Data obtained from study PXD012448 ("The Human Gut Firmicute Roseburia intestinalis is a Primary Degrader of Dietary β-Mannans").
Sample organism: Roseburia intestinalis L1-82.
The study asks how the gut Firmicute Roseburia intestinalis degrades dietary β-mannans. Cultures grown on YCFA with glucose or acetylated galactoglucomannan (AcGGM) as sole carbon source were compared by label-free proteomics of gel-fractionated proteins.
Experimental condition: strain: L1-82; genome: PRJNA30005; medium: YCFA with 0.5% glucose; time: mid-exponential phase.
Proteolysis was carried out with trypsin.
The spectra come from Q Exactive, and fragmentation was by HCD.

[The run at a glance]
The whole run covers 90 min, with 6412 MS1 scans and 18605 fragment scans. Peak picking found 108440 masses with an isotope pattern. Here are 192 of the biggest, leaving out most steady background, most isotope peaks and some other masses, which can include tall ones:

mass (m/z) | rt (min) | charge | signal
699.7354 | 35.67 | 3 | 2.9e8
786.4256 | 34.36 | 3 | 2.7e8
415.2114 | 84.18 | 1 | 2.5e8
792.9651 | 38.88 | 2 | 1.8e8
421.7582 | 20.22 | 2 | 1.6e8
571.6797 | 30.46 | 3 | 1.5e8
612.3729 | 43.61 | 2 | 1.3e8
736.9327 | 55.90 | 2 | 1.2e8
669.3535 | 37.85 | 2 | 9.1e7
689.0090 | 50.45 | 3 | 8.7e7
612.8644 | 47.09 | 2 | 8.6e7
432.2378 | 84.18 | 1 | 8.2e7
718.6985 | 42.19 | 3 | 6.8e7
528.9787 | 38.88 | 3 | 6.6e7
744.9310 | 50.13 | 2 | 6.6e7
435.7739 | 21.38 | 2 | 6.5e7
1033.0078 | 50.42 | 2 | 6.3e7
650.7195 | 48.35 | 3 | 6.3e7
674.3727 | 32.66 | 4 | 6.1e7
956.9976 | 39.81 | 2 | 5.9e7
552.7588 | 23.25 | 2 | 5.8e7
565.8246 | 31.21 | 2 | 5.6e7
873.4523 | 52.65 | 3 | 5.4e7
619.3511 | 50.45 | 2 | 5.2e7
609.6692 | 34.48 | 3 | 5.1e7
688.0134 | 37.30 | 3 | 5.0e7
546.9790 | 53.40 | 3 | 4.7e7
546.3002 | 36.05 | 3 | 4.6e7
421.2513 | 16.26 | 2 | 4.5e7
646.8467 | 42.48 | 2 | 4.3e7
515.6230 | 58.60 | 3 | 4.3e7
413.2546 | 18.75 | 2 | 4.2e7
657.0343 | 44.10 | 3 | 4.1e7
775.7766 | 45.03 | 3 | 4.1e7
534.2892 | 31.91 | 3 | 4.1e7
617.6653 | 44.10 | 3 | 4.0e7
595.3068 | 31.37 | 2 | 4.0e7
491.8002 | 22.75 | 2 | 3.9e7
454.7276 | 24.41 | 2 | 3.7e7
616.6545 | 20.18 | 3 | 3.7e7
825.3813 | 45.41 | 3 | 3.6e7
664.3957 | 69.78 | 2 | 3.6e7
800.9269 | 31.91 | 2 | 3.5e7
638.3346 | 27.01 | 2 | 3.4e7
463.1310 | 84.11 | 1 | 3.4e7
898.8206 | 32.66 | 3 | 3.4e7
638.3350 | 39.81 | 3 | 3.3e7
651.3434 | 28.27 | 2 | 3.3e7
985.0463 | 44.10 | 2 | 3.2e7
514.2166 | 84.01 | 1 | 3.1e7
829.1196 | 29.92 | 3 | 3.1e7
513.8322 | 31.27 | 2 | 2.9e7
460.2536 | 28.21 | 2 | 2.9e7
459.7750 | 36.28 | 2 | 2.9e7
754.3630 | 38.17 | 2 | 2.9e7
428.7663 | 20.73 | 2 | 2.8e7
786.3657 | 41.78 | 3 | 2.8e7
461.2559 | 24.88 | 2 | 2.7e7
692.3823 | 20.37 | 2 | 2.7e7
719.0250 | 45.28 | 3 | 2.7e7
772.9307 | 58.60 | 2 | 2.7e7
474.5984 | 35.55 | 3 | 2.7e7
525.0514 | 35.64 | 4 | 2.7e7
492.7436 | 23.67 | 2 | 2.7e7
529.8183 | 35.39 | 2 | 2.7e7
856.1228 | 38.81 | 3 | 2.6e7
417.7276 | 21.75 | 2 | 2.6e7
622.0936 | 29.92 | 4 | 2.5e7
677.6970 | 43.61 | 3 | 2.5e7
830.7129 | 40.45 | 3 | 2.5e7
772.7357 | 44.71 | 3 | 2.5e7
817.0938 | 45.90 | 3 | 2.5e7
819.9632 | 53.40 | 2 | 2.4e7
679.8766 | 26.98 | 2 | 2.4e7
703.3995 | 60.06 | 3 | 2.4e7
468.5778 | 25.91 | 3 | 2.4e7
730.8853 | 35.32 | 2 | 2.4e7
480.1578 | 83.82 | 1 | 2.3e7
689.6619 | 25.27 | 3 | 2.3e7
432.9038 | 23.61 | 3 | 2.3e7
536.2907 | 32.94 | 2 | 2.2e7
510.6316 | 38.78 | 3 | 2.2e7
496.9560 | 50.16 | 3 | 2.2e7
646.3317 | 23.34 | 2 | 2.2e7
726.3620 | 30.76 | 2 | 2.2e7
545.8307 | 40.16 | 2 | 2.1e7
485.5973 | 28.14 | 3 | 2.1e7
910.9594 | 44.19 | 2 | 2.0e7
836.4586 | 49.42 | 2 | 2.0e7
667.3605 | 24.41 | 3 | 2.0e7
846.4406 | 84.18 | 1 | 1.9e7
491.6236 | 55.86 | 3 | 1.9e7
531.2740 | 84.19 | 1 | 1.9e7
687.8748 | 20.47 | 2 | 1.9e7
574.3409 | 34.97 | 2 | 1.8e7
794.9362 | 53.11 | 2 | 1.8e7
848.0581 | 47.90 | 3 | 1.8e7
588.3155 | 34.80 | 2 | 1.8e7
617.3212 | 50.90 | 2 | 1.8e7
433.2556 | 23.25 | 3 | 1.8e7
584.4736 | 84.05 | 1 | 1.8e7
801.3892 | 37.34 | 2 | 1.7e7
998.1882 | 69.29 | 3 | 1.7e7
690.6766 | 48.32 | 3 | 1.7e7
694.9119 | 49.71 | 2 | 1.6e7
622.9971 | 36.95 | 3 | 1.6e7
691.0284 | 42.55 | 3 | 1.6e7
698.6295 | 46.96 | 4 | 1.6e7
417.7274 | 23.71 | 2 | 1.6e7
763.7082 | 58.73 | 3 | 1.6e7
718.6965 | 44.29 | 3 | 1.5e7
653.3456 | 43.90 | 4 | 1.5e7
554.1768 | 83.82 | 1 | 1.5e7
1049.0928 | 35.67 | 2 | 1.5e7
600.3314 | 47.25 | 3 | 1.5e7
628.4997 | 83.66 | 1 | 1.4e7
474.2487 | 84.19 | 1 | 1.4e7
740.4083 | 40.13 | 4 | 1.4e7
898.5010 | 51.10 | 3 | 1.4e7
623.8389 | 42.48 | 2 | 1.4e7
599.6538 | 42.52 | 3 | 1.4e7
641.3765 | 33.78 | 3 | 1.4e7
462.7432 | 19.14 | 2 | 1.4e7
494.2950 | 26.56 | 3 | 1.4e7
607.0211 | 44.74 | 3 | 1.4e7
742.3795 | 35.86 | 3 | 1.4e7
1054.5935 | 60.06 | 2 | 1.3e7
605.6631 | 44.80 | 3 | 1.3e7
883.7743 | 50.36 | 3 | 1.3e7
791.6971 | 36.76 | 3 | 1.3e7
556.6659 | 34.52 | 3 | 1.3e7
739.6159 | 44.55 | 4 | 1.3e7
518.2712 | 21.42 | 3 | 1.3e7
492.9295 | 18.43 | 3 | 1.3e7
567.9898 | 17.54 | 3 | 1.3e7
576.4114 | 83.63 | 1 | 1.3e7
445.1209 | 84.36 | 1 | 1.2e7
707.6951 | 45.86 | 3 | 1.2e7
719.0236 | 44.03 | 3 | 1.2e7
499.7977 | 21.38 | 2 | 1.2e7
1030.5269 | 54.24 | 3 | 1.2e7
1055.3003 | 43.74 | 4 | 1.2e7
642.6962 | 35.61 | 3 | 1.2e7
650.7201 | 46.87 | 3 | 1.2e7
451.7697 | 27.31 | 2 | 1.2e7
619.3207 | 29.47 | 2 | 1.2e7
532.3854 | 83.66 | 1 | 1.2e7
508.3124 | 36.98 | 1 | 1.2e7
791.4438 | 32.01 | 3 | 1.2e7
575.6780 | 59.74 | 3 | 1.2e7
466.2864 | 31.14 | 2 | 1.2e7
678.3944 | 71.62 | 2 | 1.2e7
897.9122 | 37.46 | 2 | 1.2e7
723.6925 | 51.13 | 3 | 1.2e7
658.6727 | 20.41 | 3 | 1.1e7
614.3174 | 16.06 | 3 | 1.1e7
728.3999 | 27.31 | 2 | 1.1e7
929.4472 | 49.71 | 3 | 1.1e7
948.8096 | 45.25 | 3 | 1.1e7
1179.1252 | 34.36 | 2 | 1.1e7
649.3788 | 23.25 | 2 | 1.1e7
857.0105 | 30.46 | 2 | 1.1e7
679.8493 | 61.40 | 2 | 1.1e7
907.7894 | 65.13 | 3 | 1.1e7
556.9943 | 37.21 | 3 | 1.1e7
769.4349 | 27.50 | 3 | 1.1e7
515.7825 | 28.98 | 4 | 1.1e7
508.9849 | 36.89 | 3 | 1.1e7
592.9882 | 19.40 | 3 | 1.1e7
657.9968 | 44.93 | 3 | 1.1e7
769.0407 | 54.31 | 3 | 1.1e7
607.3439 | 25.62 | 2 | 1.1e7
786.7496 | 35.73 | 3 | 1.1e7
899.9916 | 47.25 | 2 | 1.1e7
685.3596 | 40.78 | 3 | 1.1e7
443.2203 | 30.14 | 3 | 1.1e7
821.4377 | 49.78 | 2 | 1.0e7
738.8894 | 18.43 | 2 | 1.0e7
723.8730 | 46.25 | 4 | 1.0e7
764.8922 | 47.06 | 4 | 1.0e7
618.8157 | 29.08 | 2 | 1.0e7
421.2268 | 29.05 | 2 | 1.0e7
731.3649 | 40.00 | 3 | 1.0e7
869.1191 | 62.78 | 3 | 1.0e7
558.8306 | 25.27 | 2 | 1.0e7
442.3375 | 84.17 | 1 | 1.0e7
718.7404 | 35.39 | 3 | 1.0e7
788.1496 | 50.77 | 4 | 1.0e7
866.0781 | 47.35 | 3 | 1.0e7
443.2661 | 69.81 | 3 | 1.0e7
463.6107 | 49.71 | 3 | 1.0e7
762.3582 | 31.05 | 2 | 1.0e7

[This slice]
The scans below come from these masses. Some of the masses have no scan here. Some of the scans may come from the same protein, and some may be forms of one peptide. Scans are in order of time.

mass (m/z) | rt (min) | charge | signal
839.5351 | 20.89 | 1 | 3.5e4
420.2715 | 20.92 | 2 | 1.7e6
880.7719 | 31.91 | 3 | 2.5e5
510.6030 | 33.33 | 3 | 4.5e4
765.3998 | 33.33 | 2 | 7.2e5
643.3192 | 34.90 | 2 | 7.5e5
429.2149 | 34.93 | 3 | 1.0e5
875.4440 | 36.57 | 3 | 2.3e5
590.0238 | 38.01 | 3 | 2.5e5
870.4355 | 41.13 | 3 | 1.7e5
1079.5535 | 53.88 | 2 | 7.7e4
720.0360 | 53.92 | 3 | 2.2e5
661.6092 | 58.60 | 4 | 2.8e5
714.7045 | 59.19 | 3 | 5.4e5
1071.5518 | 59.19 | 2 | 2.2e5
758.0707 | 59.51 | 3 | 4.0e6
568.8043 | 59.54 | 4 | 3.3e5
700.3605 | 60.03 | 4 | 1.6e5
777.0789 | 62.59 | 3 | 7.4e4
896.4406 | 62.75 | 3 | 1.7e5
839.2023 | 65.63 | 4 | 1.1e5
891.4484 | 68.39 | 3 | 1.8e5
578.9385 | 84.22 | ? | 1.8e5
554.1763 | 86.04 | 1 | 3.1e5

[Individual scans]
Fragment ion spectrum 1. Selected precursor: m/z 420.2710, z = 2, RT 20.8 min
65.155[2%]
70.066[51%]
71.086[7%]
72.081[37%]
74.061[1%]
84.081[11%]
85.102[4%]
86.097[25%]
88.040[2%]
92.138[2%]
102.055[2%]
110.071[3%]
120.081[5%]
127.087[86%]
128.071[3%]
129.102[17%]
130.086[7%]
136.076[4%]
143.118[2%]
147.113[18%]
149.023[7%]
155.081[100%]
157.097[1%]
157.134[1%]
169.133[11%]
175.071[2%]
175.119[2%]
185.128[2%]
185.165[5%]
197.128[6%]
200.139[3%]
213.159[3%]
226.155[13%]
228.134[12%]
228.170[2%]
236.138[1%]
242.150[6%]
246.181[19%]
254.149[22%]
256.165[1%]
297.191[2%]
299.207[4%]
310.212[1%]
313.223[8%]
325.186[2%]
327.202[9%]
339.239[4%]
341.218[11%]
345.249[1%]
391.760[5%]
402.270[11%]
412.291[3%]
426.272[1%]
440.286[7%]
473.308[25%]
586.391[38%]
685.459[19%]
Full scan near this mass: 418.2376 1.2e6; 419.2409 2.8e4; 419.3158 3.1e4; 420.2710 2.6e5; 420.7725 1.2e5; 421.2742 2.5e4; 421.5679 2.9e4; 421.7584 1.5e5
What it could be:
  GPVIAGVVK [secure, 99%]
Peak assignments:
70.066  imm P
72.081  imm V
84.081  imm K-NH3
86.097  imm L/I
127.087  a2+
129.102  y1-H2O+
130.086  y1-NH3+
147.113  y1+
155.081  b2+
157.097  int GV
157.134  int IA-CO
169.133  int PV-CO
185.128  int IA
185.165  int VI-CO
197.128  int PV
213.159  int VI
226.155  a3+
228.134  int AGV
228.170  y2-H2O+
236.138  b3-H2O+
242.150  int IAG
246.181  y2+
254.149  b3+
256.165  int GVV
310.212  int PVI
327.202  int AGVV
341.218  int VIAG
345.249  y3+
391.760  y8++
402.270  y4+
473.308  y5+
586.391  y6+
685.459  y7+

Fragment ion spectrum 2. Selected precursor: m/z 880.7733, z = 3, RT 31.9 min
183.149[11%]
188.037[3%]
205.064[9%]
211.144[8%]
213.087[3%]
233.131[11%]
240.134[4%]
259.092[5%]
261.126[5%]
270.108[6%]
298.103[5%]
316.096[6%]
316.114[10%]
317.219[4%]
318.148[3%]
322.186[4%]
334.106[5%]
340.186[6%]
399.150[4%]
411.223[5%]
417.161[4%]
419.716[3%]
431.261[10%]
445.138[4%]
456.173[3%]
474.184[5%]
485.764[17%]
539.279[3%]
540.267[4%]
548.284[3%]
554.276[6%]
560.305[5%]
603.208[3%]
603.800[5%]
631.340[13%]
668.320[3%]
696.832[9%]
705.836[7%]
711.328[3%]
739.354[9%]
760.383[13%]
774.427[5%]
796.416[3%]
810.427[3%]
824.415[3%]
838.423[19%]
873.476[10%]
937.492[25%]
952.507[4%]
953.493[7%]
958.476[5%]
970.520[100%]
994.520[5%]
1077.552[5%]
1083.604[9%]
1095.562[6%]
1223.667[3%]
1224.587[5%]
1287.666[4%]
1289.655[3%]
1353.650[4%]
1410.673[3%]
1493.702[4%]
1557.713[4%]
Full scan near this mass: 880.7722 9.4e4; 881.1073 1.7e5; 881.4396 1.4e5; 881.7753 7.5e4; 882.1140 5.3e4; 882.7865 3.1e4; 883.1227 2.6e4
What it could be:
  M(ox)LGVHGQVVGTEEGM(ox)IPLEAENGIK [secure, 99%]
Peak assignments:
183.149  int IP-CO
205.064  int GM(ox)
211.144  int IP
233.131  a2+
259.092  int EE
261.126  b2+
298.103  int EEG-H2O
316.096  int EGM(ox)-H2O
316.114  int EEG
317.219  y3+
318.148  b3+
334.106  int EGM(ox)
340.186  int PLE
411.223  int PLEA
417.161  int GTEE
419.716  b8++
431.261  y4+
485.764  y9++
539.279  b11-H2O++
540.267  int PLEAE
548.284  b11++
554.276  b5+
560.305  y5+
603.800  b12-H2O++
631.340  y6+
668.320  b13-H2O++
696.832  b14-H2O++
705.836  b14++
739.354  b7+
760.383  y7+
774.427  b8-CH4SO+
810.427  a8+
838.423  b8+
873.476  y8+
937.492  b9+
952.507  y9-H2O+
953.493  y9-NH3+
970.520  y9+
994.520  b10+
1077.552  b11-H2O+
1083.604  y10+
1095.562  b11+
1223.667  y12-CH4SO+
1287.666  y12+
1289.655  b13-CH4SO+
1353.650  b13+
1410.673  b14+
1493.702  b15-CH4SO+
1557.713  b15+

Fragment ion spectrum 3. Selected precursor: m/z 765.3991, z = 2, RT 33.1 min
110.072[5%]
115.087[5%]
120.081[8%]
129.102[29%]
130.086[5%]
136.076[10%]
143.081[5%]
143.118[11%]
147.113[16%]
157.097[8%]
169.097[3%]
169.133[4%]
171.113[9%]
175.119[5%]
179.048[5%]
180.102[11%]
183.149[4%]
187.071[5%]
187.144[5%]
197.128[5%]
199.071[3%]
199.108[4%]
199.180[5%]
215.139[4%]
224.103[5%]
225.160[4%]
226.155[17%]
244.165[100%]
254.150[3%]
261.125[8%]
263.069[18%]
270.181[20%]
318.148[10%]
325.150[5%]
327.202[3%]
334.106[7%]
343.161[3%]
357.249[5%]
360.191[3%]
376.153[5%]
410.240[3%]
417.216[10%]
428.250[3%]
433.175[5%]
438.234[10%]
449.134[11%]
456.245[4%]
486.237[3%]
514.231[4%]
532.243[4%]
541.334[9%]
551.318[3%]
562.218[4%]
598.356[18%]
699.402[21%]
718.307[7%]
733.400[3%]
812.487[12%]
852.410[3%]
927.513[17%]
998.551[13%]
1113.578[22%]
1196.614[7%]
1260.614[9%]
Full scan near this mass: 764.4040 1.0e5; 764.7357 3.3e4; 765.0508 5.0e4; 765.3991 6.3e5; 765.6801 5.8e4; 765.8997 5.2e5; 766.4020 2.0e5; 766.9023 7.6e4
What it could be:
  VGIM(ox)DADITGPSIPK [secure, 99%]
Peak assignments:
129.102  a2+
130.086  y1-NH3+
143.118  int GI-CO
147.113  y1+
157.097  b2+
171.113  int GI
187.071  int DA
187.144  int IT-CO
197.128  int IT-H2O
215.139  int IT
226.155  y2-H2O+
244.165  y2+
261.125  int IM(ox)
263.069  int M(ox)D
270.181  b3+
318.148  int GIM(ox)
334.106  int M(ox)DA
343.161  int TGPS
357.249  y3+
376.153  int IM(ox)D
417.216  b4+
433.175  int GIM(ox)D
449.134  int M(ox)DAD
514.231  b5-H2O+
532.243  b5+
541.334  y5+
598.356  y6+
699.402  y7+
718.307  b7+
733.400  precursor-CH4SO++
812.487  y8+
927.513  y9+
998.551  y10+
1113.578  y11+
1196.614  y12-CH4SO+
1260.614  y12+

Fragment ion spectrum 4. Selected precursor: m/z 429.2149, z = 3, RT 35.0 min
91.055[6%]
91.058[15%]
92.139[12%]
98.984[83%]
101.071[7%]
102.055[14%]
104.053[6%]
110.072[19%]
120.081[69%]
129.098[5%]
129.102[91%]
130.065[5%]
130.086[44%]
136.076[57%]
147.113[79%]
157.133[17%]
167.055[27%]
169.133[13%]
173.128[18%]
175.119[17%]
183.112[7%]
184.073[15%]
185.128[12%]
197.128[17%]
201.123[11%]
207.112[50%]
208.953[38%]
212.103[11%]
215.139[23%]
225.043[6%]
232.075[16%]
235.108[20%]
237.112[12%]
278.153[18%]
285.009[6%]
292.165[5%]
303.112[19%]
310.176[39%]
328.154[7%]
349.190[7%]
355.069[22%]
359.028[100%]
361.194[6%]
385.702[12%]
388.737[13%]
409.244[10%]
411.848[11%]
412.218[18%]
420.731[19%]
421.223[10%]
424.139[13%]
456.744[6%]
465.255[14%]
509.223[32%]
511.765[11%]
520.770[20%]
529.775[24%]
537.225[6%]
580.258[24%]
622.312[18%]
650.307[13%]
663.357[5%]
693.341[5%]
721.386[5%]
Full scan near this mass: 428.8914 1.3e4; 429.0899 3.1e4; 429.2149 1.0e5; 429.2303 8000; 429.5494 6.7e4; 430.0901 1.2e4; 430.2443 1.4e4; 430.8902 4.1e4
What it could be:
  SFVTASLAC(cam)AMK [secure, 99%]
Peak assignments:
104.053  imm M
120.081  imm F
129.102  y1-H2O+
130.086  y1-NH3+
147.113  y1+
207.112  a2+
235.108  b2+
278.153  y2+
303.112  int AC(cam)A
349.190  y3+
509.223  y4+
580.258  y5+
693.341  y6+

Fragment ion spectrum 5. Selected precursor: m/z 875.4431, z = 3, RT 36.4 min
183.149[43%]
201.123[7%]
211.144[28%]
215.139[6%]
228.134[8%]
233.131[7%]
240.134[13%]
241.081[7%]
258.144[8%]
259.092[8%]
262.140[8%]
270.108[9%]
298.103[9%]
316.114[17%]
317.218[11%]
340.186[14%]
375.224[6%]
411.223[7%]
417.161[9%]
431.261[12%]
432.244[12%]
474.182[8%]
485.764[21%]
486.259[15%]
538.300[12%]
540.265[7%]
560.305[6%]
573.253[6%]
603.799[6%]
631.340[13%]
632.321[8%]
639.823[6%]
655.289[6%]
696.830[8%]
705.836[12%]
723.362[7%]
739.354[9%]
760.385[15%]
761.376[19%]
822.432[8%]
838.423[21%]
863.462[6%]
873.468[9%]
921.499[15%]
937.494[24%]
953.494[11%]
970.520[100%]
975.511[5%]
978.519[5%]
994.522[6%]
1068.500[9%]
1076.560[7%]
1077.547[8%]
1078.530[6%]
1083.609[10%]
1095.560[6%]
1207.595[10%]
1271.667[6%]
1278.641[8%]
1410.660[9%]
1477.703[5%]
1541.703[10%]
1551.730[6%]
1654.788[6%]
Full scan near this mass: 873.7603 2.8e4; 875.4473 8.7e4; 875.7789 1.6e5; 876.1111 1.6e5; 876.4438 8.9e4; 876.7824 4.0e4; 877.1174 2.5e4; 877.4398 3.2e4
Relative to scan 2, this peptide measures about 15.99 Da lighter. Recurring here: scan 2's y4+, y5+, y6+, y7+, y8+, y9+, y9++ and y10+. Moved by the same mass: that scan's b15+ to 1541.703, y12+ to 1271.667.
What it could be:
  M(ox)LGVHGQVVGTEEGMIPLEAENGIK [secure, 99%]
Peak assignments:
183.149  int IP-CO
211.144  int IP
228.134  int QV
233.131  a2+
240.134  int VGT-H2O
241.081  int EE-H2O
258.144  int VGT
259.092  int EE
298.103  int EEG-H2O
316.114  int EEG
317.218  y3+
340.186  int PLE
411.223  int PLEA
417.161  int GTEE
431.261  y4+
485.764  y9++
540.265  int PLEAE
560.305  y5+
603.799  b12-H2O++
631.340  y6+
696.830  b14-H2O++
705.836  b14++
739.354  b7+
760.385  y7+
838.423  b8+
873.468  y8+
937.494  b9+
953.494  y9-NH3+
970.520  y9+
994.522  b10+
1077.547  b11-H2O+
1078.530  b11-NH3+
1083.609  y10+
1095.560  b11+
1271.667  y12+
1410.660  b14+
1477.703  b15-CH4SO+
1541.703  b15+
1654.788  b16+

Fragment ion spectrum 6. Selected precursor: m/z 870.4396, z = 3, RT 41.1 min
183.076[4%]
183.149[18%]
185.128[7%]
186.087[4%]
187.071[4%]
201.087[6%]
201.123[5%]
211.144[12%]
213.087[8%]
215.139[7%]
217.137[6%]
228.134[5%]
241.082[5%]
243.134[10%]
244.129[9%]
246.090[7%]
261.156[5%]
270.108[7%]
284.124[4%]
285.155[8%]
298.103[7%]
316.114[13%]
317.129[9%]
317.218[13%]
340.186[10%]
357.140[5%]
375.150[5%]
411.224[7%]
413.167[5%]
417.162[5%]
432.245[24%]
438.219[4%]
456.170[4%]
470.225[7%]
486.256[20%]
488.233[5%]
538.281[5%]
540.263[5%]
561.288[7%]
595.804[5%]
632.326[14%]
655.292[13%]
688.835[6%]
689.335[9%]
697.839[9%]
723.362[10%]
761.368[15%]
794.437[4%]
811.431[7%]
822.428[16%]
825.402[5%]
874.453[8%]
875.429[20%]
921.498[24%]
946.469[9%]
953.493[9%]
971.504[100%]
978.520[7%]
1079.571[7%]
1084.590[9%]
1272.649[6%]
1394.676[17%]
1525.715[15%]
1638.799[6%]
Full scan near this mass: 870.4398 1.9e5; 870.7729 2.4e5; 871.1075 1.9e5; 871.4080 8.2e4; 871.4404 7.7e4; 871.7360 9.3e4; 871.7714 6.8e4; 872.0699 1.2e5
What it could be:
  MLGVHGQVVGTEEGMIPLEAEN(deam)GIK [secure, 99%]
Peak assignments:
183.076  int EA-H2O
183.149  int IP-CO
186.087  int GQ
187.071  int EG
201.087  int EA
211.144  int IP
215.139  int LE-CO
217.137  a2+
228.134  int QV
243.134  int LE
285.155  int GQV
298.103  int EEG-H2O
316.114  int EEG
317.218  y3+
340.186  int PLE
411.224  int PLEA
417.162  int GTEE
432.245  y4+
486.256  y9++
538.281  b5+
540.263  int PLEAE
561.288  y5+
595.804  b12-H2O++
632.326  y6+
655.292  int PLEAEN(deam)
688.835  b14-H2O++
689.335  b14-H2O++ iso1
697.839  b14++
723.362  b7+
761.368  y7+
794.437  a8+
822.428  b8+
874.453  y8+
921.498  b9+
953.493  y9-H2O+
971.504  y9+
978.520  b10+
1079.571  b11+
1084.590  y10+
1272.649  y12+
1394.676  b14+
1525.715  b15+
1638.799  b16+

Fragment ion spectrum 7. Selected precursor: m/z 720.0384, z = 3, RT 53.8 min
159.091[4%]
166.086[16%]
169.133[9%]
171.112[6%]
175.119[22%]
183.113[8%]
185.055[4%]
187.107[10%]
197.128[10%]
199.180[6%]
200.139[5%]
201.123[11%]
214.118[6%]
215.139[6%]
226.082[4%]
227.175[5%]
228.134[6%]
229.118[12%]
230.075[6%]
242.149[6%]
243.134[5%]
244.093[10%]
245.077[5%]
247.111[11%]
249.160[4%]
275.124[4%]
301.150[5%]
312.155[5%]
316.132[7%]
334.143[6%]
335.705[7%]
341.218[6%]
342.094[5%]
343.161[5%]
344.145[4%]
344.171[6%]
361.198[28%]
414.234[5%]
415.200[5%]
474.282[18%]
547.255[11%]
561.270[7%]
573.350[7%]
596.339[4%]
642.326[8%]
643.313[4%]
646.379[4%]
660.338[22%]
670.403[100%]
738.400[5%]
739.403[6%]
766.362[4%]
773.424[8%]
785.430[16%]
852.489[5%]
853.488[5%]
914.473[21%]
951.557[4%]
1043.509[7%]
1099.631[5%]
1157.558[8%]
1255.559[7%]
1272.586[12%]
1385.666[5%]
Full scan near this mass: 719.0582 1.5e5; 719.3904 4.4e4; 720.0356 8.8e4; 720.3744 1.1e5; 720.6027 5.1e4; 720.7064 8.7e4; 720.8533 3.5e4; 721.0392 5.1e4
What it could be:
  VM(ox)SVNLLLDNEEDPVIWR [secure, 99%]
Peak assignments:
159.091  imm W
169.133  int PV-CO
175.119  y1+
183.113  b2-CH4SO+
187.107  int SV
197.128  int PV
199.180  int LL-CO
200.139  int NL-CO
201.123  int LD-CO
214.118  int VN
226.082  int NE-H2O
227.175  int LL
228.134  int NL
229.118  int LD
230.075  int DN
244.093  int NE
245.077  int ED
247.111  b2+
301.150  int SVN
312.155  int DPV
316.132  b3-H2O+
334.143  b3+
335.705  y5++
341.218  int NLL
343.161  int LDN
344.171  y2-NH3+
361.198  y2+
414.234  int SVNL
415.200  b4-H2O+
474.282  y3+
547.255  b5+
573.350  y4+
596.339  b6-CH4SO+
642.326  b6-H2O+
643.313  b6-NH3+
660.338  b6+
670.403  y5+
773.424  b7+
785.430  y6+
914.473  y7+
1043.509  y8+
1157.558  y9+
1255.559  y10-NH3+
1272.586  y10+
1385.666  y11+

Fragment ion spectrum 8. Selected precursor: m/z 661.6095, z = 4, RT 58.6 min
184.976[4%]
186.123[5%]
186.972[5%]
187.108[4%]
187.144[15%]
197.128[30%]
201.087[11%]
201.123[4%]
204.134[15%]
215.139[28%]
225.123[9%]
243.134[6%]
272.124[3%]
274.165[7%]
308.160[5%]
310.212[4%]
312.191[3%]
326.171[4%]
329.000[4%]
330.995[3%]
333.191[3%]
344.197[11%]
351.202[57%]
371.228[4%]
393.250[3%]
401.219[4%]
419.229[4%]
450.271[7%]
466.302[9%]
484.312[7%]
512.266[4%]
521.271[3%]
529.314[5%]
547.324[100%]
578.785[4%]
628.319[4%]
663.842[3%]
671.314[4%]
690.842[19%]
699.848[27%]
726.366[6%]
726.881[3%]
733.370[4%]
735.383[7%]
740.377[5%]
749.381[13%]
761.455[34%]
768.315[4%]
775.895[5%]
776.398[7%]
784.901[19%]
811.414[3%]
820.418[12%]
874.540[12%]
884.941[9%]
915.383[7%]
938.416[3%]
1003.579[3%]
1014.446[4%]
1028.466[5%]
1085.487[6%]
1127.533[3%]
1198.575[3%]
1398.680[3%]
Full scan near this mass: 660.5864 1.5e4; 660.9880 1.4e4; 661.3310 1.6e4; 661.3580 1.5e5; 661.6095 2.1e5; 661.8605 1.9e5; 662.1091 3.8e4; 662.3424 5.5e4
What it could be:
  EIKLFGESHIEDVAAELTLPVFGK as its M+1 isotope [secure, 99%]
Peak assignments:
186.123  y2-H2O+
187.108  y2-NH3+
197.128  int PV
201.087  int AE
204.134  y2+
215.139  a2+
225.123  b2-H2O+
243.134  b2+
272.124  int AAE
274.165  y5++
310.212  int LPV
312.191  int TLP
333.191  y3-H2O+
344.197  int PVF
351.202  y3+
371.228  b3+
401.219  int PVFG
450.271  y4+
466.302  b4-H2O+
484.312  b4+
512.266  b9-H2O++
521.271  b9++
547.324  y5+
690.842  b12-H2O++
699.848  b12++
740.377  b13-H2O++
749.381  b13++
761.455  y7+
775.895  b14-H2O++
776.398  b14-H2O++ iso1
784.901  b14++
811.414  b15-H2O++
820.418  b15++
874.540  y8+
884.941  b16++
1003.579  y9+
1398.680  b12+

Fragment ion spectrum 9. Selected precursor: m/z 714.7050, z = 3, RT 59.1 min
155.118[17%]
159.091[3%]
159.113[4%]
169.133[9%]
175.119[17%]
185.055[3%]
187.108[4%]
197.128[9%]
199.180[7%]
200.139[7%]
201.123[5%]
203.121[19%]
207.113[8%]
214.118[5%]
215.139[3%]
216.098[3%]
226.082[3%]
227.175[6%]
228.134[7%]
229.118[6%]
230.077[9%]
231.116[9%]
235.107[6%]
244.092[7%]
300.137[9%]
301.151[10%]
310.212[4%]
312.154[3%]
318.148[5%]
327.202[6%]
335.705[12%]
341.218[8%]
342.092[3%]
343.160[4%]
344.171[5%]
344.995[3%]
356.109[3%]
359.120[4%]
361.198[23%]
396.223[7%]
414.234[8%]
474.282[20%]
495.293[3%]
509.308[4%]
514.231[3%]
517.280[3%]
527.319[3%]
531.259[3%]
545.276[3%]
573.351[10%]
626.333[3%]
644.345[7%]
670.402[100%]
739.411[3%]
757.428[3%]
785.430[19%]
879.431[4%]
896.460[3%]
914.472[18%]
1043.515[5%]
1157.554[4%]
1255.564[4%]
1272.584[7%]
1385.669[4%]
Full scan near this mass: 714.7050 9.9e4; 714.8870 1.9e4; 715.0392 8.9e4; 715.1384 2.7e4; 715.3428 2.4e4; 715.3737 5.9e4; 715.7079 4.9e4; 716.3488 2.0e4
Compared with scan 7, this peptide measures about 16.00 Da lighter. Recurring here: that scan's y5+, y5++, y6+, y7+, y8+, y9+, y10+ and y11+. Moved by the same mass: that scan's b2+ to 231.116, b3+ to 318.148, b5+ to 531.259, b6+ to 644.345, b7+ to 757.428.
What it could be:
  VMSVNLLLDNEEDPVIWR [secure, 99%]
Peak assignments:
159.091  imm W
159.113  int SV-CO
169.133  int PV-CO
175.119  y1+
187.108  int SV
197.128  int PV
199.180  int LL-CO
200.139  int NL-CO
201.123  int LD-CO
203.121  a2+
214.118  int VN
216.098  int NE-CO
226.082  int NE-H2O
227.175  int LL
228.134  int NL
229.118  int LD
230.077  int DN
231.116  b2+
244.092  int NE
300.137  b3-H2O+
301.151  int SVN
310.212  int PVI
312.154  int DPV
318.148  b3+
327.202  int VNL
335.705  y5++
341.218  int NLL
343.160  int LDN
344.171  y2-NH3+
359.120  int DNE
361.198  y2+
414.234  int SVNL
474.282  y3+
514.231  b5-NH3+
531.259  b5+
573.351  y4+
626.333  b6-H2O+
644.345  b6+
670.402  y5+
739.411  b7-H2O+
757.428  b7+
785.430  y6+
896.460  y7-H2O+
914.472  y7+
1043.515  y8+
1157.554  y9+
1255.564  y10-NH3+
1272.584  y10+
1385.669  y11+

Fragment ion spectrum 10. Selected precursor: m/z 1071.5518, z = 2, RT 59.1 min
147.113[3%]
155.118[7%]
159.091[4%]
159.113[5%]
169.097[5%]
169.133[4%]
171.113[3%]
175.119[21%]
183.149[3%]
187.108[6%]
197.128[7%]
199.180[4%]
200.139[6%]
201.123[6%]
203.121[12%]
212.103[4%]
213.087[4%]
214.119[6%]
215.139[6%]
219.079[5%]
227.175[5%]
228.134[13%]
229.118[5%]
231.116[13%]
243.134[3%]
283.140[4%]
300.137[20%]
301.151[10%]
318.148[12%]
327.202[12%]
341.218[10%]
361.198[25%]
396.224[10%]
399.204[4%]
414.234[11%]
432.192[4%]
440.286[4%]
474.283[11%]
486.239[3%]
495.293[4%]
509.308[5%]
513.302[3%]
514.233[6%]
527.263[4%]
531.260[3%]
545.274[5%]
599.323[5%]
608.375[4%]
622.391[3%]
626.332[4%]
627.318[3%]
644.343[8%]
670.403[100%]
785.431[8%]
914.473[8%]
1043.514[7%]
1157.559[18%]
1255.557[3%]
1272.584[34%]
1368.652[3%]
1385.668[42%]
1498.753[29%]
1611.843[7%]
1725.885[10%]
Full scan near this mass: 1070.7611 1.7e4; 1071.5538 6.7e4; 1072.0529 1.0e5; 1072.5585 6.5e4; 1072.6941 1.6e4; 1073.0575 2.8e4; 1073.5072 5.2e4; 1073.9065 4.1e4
The same neutral mass as scan 9, at another charge and at about the same time. Shared peaks include that scan's y3+, y5+, y6+, y7+, y8+, y9+, y10+ and y11+.
What it could be:
  VMSVNLLLDNEEDPVIWR [secure, 99%]
Peak assignments:
159.091  imm W
159.113  int SV-CO
169.097  int SV-H2O
169.133  int PV-CO
175.119  y1+
187.108  int SV
197.128  int PV
199.180  int LL-CO
200.139  int NL-CO
201.123  int LD-CO
203.121  a2+
213.087  int DP
214.119  int VN
219.079  int MS
227.175  int LL
228.134  int NL
229.118  int LD
231.116  b2+
283.140  int SVN-H2O
300.137  b3-H2O+
301.151  int SVN
318.148  b3+
327.202  int VNL
341.218  int NLL
361.198  y2+
399.204  b4-H2O+
414.234  int SVNL
432.192  int MSVN
440.286  int VNLL
474.283  y3+
514.233  b5-NH3+
531.260  b5+
626.332  b6-H2O+
627.318  b6-NH3+
644.343  b6+
670.403  y5+
785.431  y6+
914.473  y7+
1043.514  y8+
1157.559  y9+
1255.557  y10-NH3+
1272.584  y10+
1368.652  y11-NH3+
1385.668  y11+
1498.753  y12+
1611.843  y13+
1725.885  y14+

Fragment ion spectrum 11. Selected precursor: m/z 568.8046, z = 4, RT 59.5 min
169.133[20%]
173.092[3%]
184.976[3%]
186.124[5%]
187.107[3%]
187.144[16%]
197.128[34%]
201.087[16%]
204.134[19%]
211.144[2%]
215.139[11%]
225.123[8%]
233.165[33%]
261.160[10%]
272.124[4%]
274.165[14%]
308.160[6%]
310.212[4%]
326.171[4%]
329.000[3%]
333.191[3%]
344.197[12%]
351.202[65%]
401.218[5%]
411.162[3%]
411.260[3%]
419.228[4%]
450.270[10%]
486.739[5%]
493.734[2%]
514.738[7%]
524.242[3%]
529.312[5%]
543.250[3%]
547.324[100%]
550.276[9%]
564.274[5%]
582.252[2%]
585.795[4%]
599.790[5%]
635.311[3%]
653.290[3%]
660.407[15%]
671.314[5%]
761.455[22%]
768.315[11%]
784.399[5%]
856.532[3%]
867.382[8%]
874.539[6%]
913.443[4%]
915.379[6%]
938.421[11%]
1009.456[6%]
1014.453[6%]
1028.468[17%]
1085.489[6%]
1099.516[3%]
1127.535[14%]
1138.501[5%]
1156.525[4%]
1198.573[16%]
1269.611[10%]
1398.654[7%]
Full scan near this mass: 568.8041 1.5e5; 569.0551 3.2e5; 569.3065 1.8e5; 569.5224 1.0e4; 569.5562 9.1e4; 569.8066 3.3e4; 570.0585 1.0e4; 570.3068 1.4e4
What it could be:
  LFGESHIEDVAAELTLPVFGK [secure, 99%]
Peak assignments:
169.133  int PV-CO
173.092  int AE-CO
186.124  y2-H2O+
187.107  y2-NH3+
187.144  int LT-CO
197.128  int PV
201.087  int AE
204.134  y2+
211.144  int LP
215.139  int LT
233.165  a2+
261.160  b2+
272.124  int AAE
274.165  y5++
310.212  int LPV
333.191  y3-H2O+
344.197  int PVF
351.202  y3+
401.218  int PVFG
411.162  int GESH
411.260  int TLPV
450.270  y4+
514.738  b9++
547.324  y5+
564.274  b10++
599.790  b11++
635.311  b12++
660.407  y6+
671.314  b6+
761.455  y7+
784.399  b7+
856.532  y8-H2O+
874.539  y8+
913.443  b8+
1028.468  b9+
1127.535  b10+
1198.573  b11+
1269.611  b12+
1398.654  b13+

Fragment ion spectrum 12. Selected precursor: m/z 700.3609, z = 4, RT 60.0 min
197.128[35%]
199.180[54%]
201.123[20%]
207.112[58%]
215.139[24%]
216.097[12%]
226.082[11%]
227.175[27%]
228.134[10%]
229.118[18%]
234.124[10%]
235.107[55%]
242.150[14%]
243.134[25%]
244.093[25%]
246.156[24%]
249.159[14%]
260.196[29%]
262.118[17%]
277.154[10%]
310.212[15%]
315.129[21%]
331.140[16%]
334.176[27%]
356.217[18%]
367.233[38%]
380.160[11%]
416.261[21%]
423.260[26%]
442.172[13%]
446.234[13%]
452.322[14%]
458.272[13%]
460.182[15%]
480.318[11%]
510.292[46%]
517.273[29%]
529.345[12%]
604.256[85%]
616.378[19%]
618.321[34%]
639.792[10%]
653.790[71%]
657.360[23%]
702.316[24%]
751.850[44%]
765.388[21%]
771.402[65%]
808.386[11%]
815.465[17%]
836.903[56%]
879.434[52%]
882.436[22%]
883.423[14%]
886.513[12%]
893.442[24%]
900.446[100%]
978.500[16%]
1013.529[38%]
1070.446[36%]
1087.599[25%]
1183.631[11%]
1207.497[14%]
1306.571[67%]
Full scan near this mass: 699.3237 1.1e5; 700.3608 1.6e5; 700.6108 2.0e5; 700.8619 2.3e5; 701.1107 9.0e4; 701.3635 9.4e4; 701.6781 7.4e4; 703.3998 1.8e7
What it could be:
  KAYNMAEMMHVPVLGLIENFSYLK [secure, 99%]
Peak assignments:
197.128  int VP
199.180  int LI-CO
215.139  int IE-CO
216.097  int EN-CO
226.082  int EN-H2O
227.175  int LI
234.124  int NF-CO
243.134  int IE
244.093  int EN
249.159  int YL-CO
260.196  y2+
262.118  int NF
277.154  int YL
310.212  int PVL
356.217  int LIE
367.233  int PVLG
423.260  y3+
480.318  int PVLGL
510.292  y4+
604.256  b10++
653.790  b11++
657.360  y5+
702.316  b12++
751.850  b13++
771.402  y6+
808.386  b14++
836.903  b15++
882.436  y7-H2O+
883.423  y7-NH3+
893.442  b16++
900.446  y7+
1013.529  y8+
1070.446  b9+
1183.631  y10+
1207.497  b10+
1306.571  b11+
Probable co-eluting peptide: SFVAGADISEM(ox)VNFTAAEAR, 3+, precursor 701.34. Ions: b2+ 235.107, y2+ 246.156, b3+ 334.176, y4+ 446.234, y5+ 517.273, y6+ 618.321, y7+ 765.388, y8+ 879.434, y9+ 978.500

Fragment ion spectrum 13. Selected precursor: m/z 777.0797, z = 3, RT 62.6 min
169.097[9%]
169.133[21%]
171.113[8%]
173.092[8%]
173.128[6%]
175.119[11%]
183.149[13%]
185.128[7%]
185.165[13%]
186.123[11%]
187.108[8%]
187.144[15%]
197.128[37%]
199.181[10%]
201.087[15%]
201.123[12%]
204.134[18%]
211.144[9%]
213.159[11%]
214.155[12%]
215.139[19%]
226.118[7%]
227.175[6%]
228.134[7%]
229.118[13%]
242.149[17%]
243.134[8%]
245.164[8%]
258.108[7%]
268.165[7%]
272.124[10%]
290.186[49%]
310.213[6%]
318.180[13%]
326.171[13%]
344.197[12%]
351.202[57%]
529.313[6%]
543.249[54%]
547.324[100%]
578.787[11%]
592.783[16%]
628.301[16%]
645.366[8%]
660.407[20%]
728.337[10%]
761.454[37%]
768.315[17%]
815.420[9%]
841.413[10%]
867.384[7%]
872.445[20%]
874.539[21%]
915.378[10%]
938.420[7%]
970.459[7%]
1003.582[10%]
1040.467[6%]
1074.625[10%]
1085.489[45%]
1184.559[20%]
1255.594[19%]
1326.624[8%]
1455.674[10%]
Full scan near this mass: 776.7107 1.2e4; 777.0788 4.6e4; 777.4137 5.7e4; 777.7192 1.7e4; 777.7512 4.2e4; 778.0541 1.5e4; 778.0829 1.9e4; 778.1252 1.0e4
Relative to scan 11, the neutral mass is about 57.03 Da heavier. The peaks in common include scan 11's y2+, y3+, y5+, y6+, y7+ and y8+. Moved by the same mass: scan 11's b2+ to 318.180, b6+ to 728.337, b7+ to 841.413, b8+ to 970.459, b9+ to 1085.489.
What it could be:
  (cam)-LFGESHIEDVAAELTLPVFGK [favoured, 70%]
  LFGESH(cam)IEDVAAELTLPVFGK [outside chance, 5%]
These differ only in where the modification sits.
Peak assignments (best match):
169.133  int PV-CO
171.113  b1+
173.092  int AE-CO
183.149  int LP-CO
186.123  y2-H2O+
187.108  y2-NH3+
187.144  int LT-CO
197.128  int PV
201.087  int AE
204.134  y2+
211.144  int LP
215.139  int LT
242.149  int VAA
243.134  int IE
272.124  int AAE
290.186  a2+
310.213  int LPV
318.180  b2+
344.197  int PVF
351.202  y3+
543.249  b9++
547.324  y5+
592.783  b10++
628.301  b11++
660.407  y6+
728.337  b6+
761.454  y7+
841.413  b7+
874.539  y8+
970.459  b8+
1003.582  y9+
1074.625  y10+
1085.489  b9+
1184.559  b10+
1255.594  b11+
1326.624  b12+
1455.674  b13+

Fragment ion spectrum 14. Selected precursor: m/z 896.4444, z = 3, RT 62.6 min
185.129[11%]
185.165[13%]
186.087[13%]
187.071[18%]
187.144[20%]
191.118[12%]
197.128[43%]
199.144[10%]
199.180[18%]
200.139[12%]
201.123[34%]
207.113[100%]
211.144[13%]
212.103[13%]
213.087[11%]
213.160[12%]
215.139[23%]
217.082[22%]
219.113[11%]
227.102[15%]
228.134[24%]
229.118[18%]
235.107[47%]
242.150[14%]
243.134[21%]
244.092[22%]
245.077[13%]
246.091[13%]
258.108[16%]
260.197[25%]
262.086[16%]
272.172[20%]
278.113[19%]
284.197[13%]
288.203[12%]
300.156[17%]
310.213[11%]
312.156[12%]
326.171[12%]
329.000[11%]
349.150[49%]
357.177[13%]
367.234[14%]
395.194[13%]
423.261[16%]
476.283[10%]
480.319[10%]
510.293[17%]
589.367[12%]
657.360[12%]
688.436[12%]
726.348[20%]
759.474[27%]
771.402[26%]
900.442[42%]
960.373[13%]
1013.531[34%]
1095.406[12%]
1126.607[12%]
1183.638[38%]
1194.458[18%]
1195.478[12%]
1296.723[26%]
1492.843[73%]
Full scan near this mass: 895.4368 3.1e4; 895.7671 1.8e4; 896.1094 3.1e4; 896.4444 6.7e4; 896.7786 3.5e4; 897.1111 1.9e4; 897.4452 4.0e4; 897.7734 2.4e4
What it could be:
  AYNMAEM(ox)MHVPVLGLIENFSYLK as its M+1 isotope [uncertain, 50%]
  AYNMAEMM(ox)HVPVLGLIENFSYLK as its M+1 isotope [outside chance, 35%]
  AYNM(ox)AEMMHVPVLGLIENFSYLK as its M+1 isotope [outside chance, 15%]
These differ only in where the modification sits.
Peak assignments (best match):
185.165  int VL-CO
197.128  int VP
207.113  a2+
213.160  int VL
215.139  int IE-CO
235.107  b2+
243.134  int IE
244.092  int EN
246.091  int NM
260.197  y2+
278.113  int YN
284.197  int LGL
310.213  int PVL
349.150  b3+
357.177  int IEN
367.234  int PVLG
423.261  y3+
480.319  int PVLGL
510.293  y4+
657.360  y5+
771.402  y6+
900.442  y7+
1013.531  y8+
1095.406  b9+
1126.607  y9+
1183.638  y10+
1296.723  y11+
1492.843  y13+

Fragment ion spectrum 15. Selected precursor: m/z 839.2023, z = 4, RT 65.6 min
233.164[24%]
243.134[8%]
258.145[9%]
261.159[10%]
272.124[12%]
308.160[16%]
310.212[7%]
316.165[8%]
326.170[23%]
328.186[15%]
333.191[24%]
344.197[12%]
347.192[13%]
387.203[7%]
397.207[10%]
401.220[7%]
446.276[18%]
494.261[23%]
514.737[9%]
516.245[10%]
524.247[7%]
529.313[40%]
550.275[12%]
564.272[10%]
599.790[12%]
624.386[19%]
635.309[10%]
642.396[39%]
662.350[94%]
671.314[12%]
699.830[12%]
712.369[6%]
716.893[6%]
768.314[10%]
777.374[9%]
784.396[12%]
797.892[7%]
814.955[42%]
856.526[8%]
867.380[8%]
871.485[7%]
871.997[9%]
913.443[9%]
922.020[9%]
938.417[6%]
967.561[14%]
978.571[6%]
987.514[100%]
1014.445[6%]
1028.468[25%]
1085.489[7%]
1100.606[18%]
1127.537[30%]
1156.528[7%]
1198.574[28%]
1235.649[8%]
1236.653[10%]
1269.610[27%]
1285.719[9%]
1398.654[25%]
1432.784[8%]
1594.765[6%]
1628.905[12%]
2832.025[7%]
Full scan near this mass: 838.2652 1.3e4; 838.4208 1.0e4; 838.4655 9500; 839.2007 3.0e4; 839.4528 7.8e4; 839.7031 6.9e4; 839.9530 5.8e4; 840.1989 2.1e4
Against scan 11, the neutral mass is about 1081.59 Da heavier. Recurring here: scan 11's b9++, b10+, b10++, b11+, b11++, b12+, b12++ and b13+. Moved by the same mass, divided by the ion's charge: that scan's y2+ to 1285.719 (y12+ here), y3+ to 1432.784 (y13+ here), y5+ to 1628.905 (y15+ here), y5++ to 814.955 (y15++ here).
What it could be:
  LFGESHIEDVAAELTLPVFGKIPLDPAFAEK [secure, 99%]
Peak assignments:
233.164  a2+
243.134  int IE
258.145  y2-H2O+
261.159  b2+
272.124  int AAE
310.212  int LPV
316.165  int PAF
326.170  int PLD
333.191  int FGK
344.197  int PVF
347.192  y3+
387.203  int PAFA
397.207  int LDPA
401.220  int PVFG
446.276  int FGKI
494.261  y4+
514.737  b9++
516.245  b5-H2O+
529.313  int PVFGK
564.272  b10++
599.790  b11++
635.309  b12++
642.396  int PVFGKI
662.350  y6+
671.314  b6+
699.830  b13++
716.893  y13++
777.374  y7+
784.396  b7+
797.892  b15-H2O++
814.955  y15++
913.443  b8+
922.020  y17++
978.571  y18++
987.514  y9+
1028.468  b9+
1100.606  y10+
1127.537  b10+
1198.574  b11+
1269.610  b12+
1285.719  y12+
1398.654  b13+
1432.784  y13+
1594.765  b15-H2O+
1628.905  y15+

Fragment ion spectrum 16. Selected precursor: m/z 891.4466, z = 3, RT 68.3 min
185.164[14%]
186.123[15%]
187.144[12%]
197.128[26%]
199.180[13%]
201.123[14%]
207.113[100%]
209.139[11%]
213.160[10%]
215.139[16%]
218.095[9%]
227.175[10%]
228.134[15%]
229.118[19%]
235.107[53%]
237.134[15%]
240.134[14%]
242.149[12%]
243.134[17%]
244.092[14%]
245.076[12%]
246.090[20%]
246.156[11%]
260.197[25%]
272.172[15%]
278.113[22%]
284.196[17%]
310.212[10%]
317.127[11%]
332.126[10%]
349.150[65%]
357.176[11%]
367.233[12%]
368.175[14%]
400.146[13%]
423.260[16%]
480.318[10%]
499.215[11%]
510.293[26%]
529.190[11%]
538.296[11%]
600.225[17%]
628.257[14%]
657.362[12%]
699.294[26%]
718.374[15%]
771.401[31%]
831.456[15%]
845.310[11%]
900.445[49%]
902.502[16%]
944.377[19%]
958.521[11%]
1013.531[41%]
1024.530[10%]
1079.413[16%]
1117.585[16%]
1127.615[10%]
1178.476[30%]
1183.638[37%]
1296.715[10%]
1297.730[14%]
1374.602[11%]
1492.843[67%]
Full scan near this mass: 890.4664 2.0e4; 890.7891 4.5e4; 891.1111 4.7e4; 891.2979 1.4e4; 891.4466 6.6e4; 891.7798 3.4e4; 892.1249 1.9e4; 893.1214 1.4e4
What it could be:
  AYNMAEMMHVPVLGLIENFSYLK as its M+2 isotope [secure, 99%]
Peak assignments:
185.164  int VL-CO
197.128  int VP
199.180  int LI-CO
207.113  a2+
209.139  int HV-CO
213.160  int VL
215.139  int IE-CO
218.095  int NM-CO
227.175  int LI
235.107  b2+
237.134  int HV
243.134  int IE
244.092  int EN
246.090  int NM
260.197  y2+
278.113  int YN
284.196  int LGL
310.212  int PVL
317.127  int NMA
332.126  b3-NH3+
349.150  b3+
357.176  int IEN
367.233  int PVLG
368.175  int MHV
400.146  int MMH
423.260  y3+
480.318  int PVLGL
499.215  int MMHV
510.293  y4+
529.190  int EMMH
657.362  y5+
771.401  y6+
900.445  y7+
1013.531  y8+
1079.413  b9+
1178.476  b10+
1183.638  y10+
1296.715  y11+
1374.602  b12+
1492.843  y13+

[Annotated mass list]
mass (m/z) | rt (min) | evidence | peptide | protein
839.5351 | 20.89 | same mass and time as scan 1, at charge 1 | GPVIAGVVK | apbC
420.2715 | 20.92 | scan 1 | GPVIAGVVK | apbC
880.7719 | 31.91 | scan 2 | M(ox)LGVHGQVVGTEEGM(ox)IPLEAENGIK | apbC
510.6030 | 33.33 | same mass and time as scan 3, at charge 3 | VGIM(ox)DADITGPSIPK | apbC
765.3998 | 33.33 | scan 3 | VGIM(ox)DADITGPSIPK | apbC
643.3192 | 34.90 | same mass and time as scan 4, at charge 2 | SFVTASLAC(cam)AMK | apbC
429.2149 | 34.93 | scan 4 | SFVTASLAC(cam)AMK | apbC
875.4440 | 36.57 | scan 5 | M(ox)LGVHGQVVGTEEGMIPLEAENGIK | apbC
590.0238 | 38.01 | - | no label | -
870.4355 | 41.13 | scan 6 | MLGVHGQVVGTEEGMIPLEAEN(deam)GIK | apbC
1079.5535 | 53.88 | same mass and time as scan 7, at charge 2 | VM(ox)SVNLLLDNEEDPVIWR | apbC
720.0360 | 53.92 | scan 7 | VM(ox)SVNLLLDNEEDPVIWR | apbC
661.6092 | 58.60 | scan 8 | EIKLFGESHIEDVAAELTLPVFGK as its M+1 isotope | apbC
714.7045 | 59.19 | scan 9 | VMSVNLLLDNEEDPVIWR | apbC
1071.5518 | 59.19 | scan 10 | VMSVNLLLDNEEDPVIWR | apbC
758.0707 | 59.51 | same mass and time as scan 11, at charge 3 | LFGESHIEDVAAELTLPVFGK | apbC
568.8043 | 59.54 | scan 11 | LFGESHIEDVAAELTLPVFGK | apbC
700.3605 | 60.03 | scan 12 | KAYNMAEMMHVPVLGLIENFSYLK | apbC
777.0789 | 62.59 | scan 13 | (cam)-LFGESHIEDVAAELTLPVFGK (uncertain) | apbC, if the peptide is right
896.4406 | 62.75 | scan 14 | AYNMAEM(ox)MHVPVLGLIENFSYLK as its M+1 isotope (site uncertain) | apbC
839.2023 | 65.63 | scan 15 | LFGESHIEDVAAELTLPVFGKIPLDPAFAEK | apbC
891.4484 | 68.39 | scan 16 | AYNMAEMMHVPVLGLIENFSYLK as its M+2 isotope | apbC
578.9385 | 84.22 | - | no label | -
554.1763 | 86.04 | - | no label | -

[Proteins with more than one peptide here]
- Scans 1, 2, 3, 4, 5, 6, 7, 8, 9, 10, 11, 12, 14, 15 and 16: 10 peptides of Iron-sulfur cluster carrier protein (apbC, A0AAQ2Z8T2). These scans cover residues 58-69, 75-141, 195-218 and 225-258 of its 286 residues. Scan 13 may belong here too.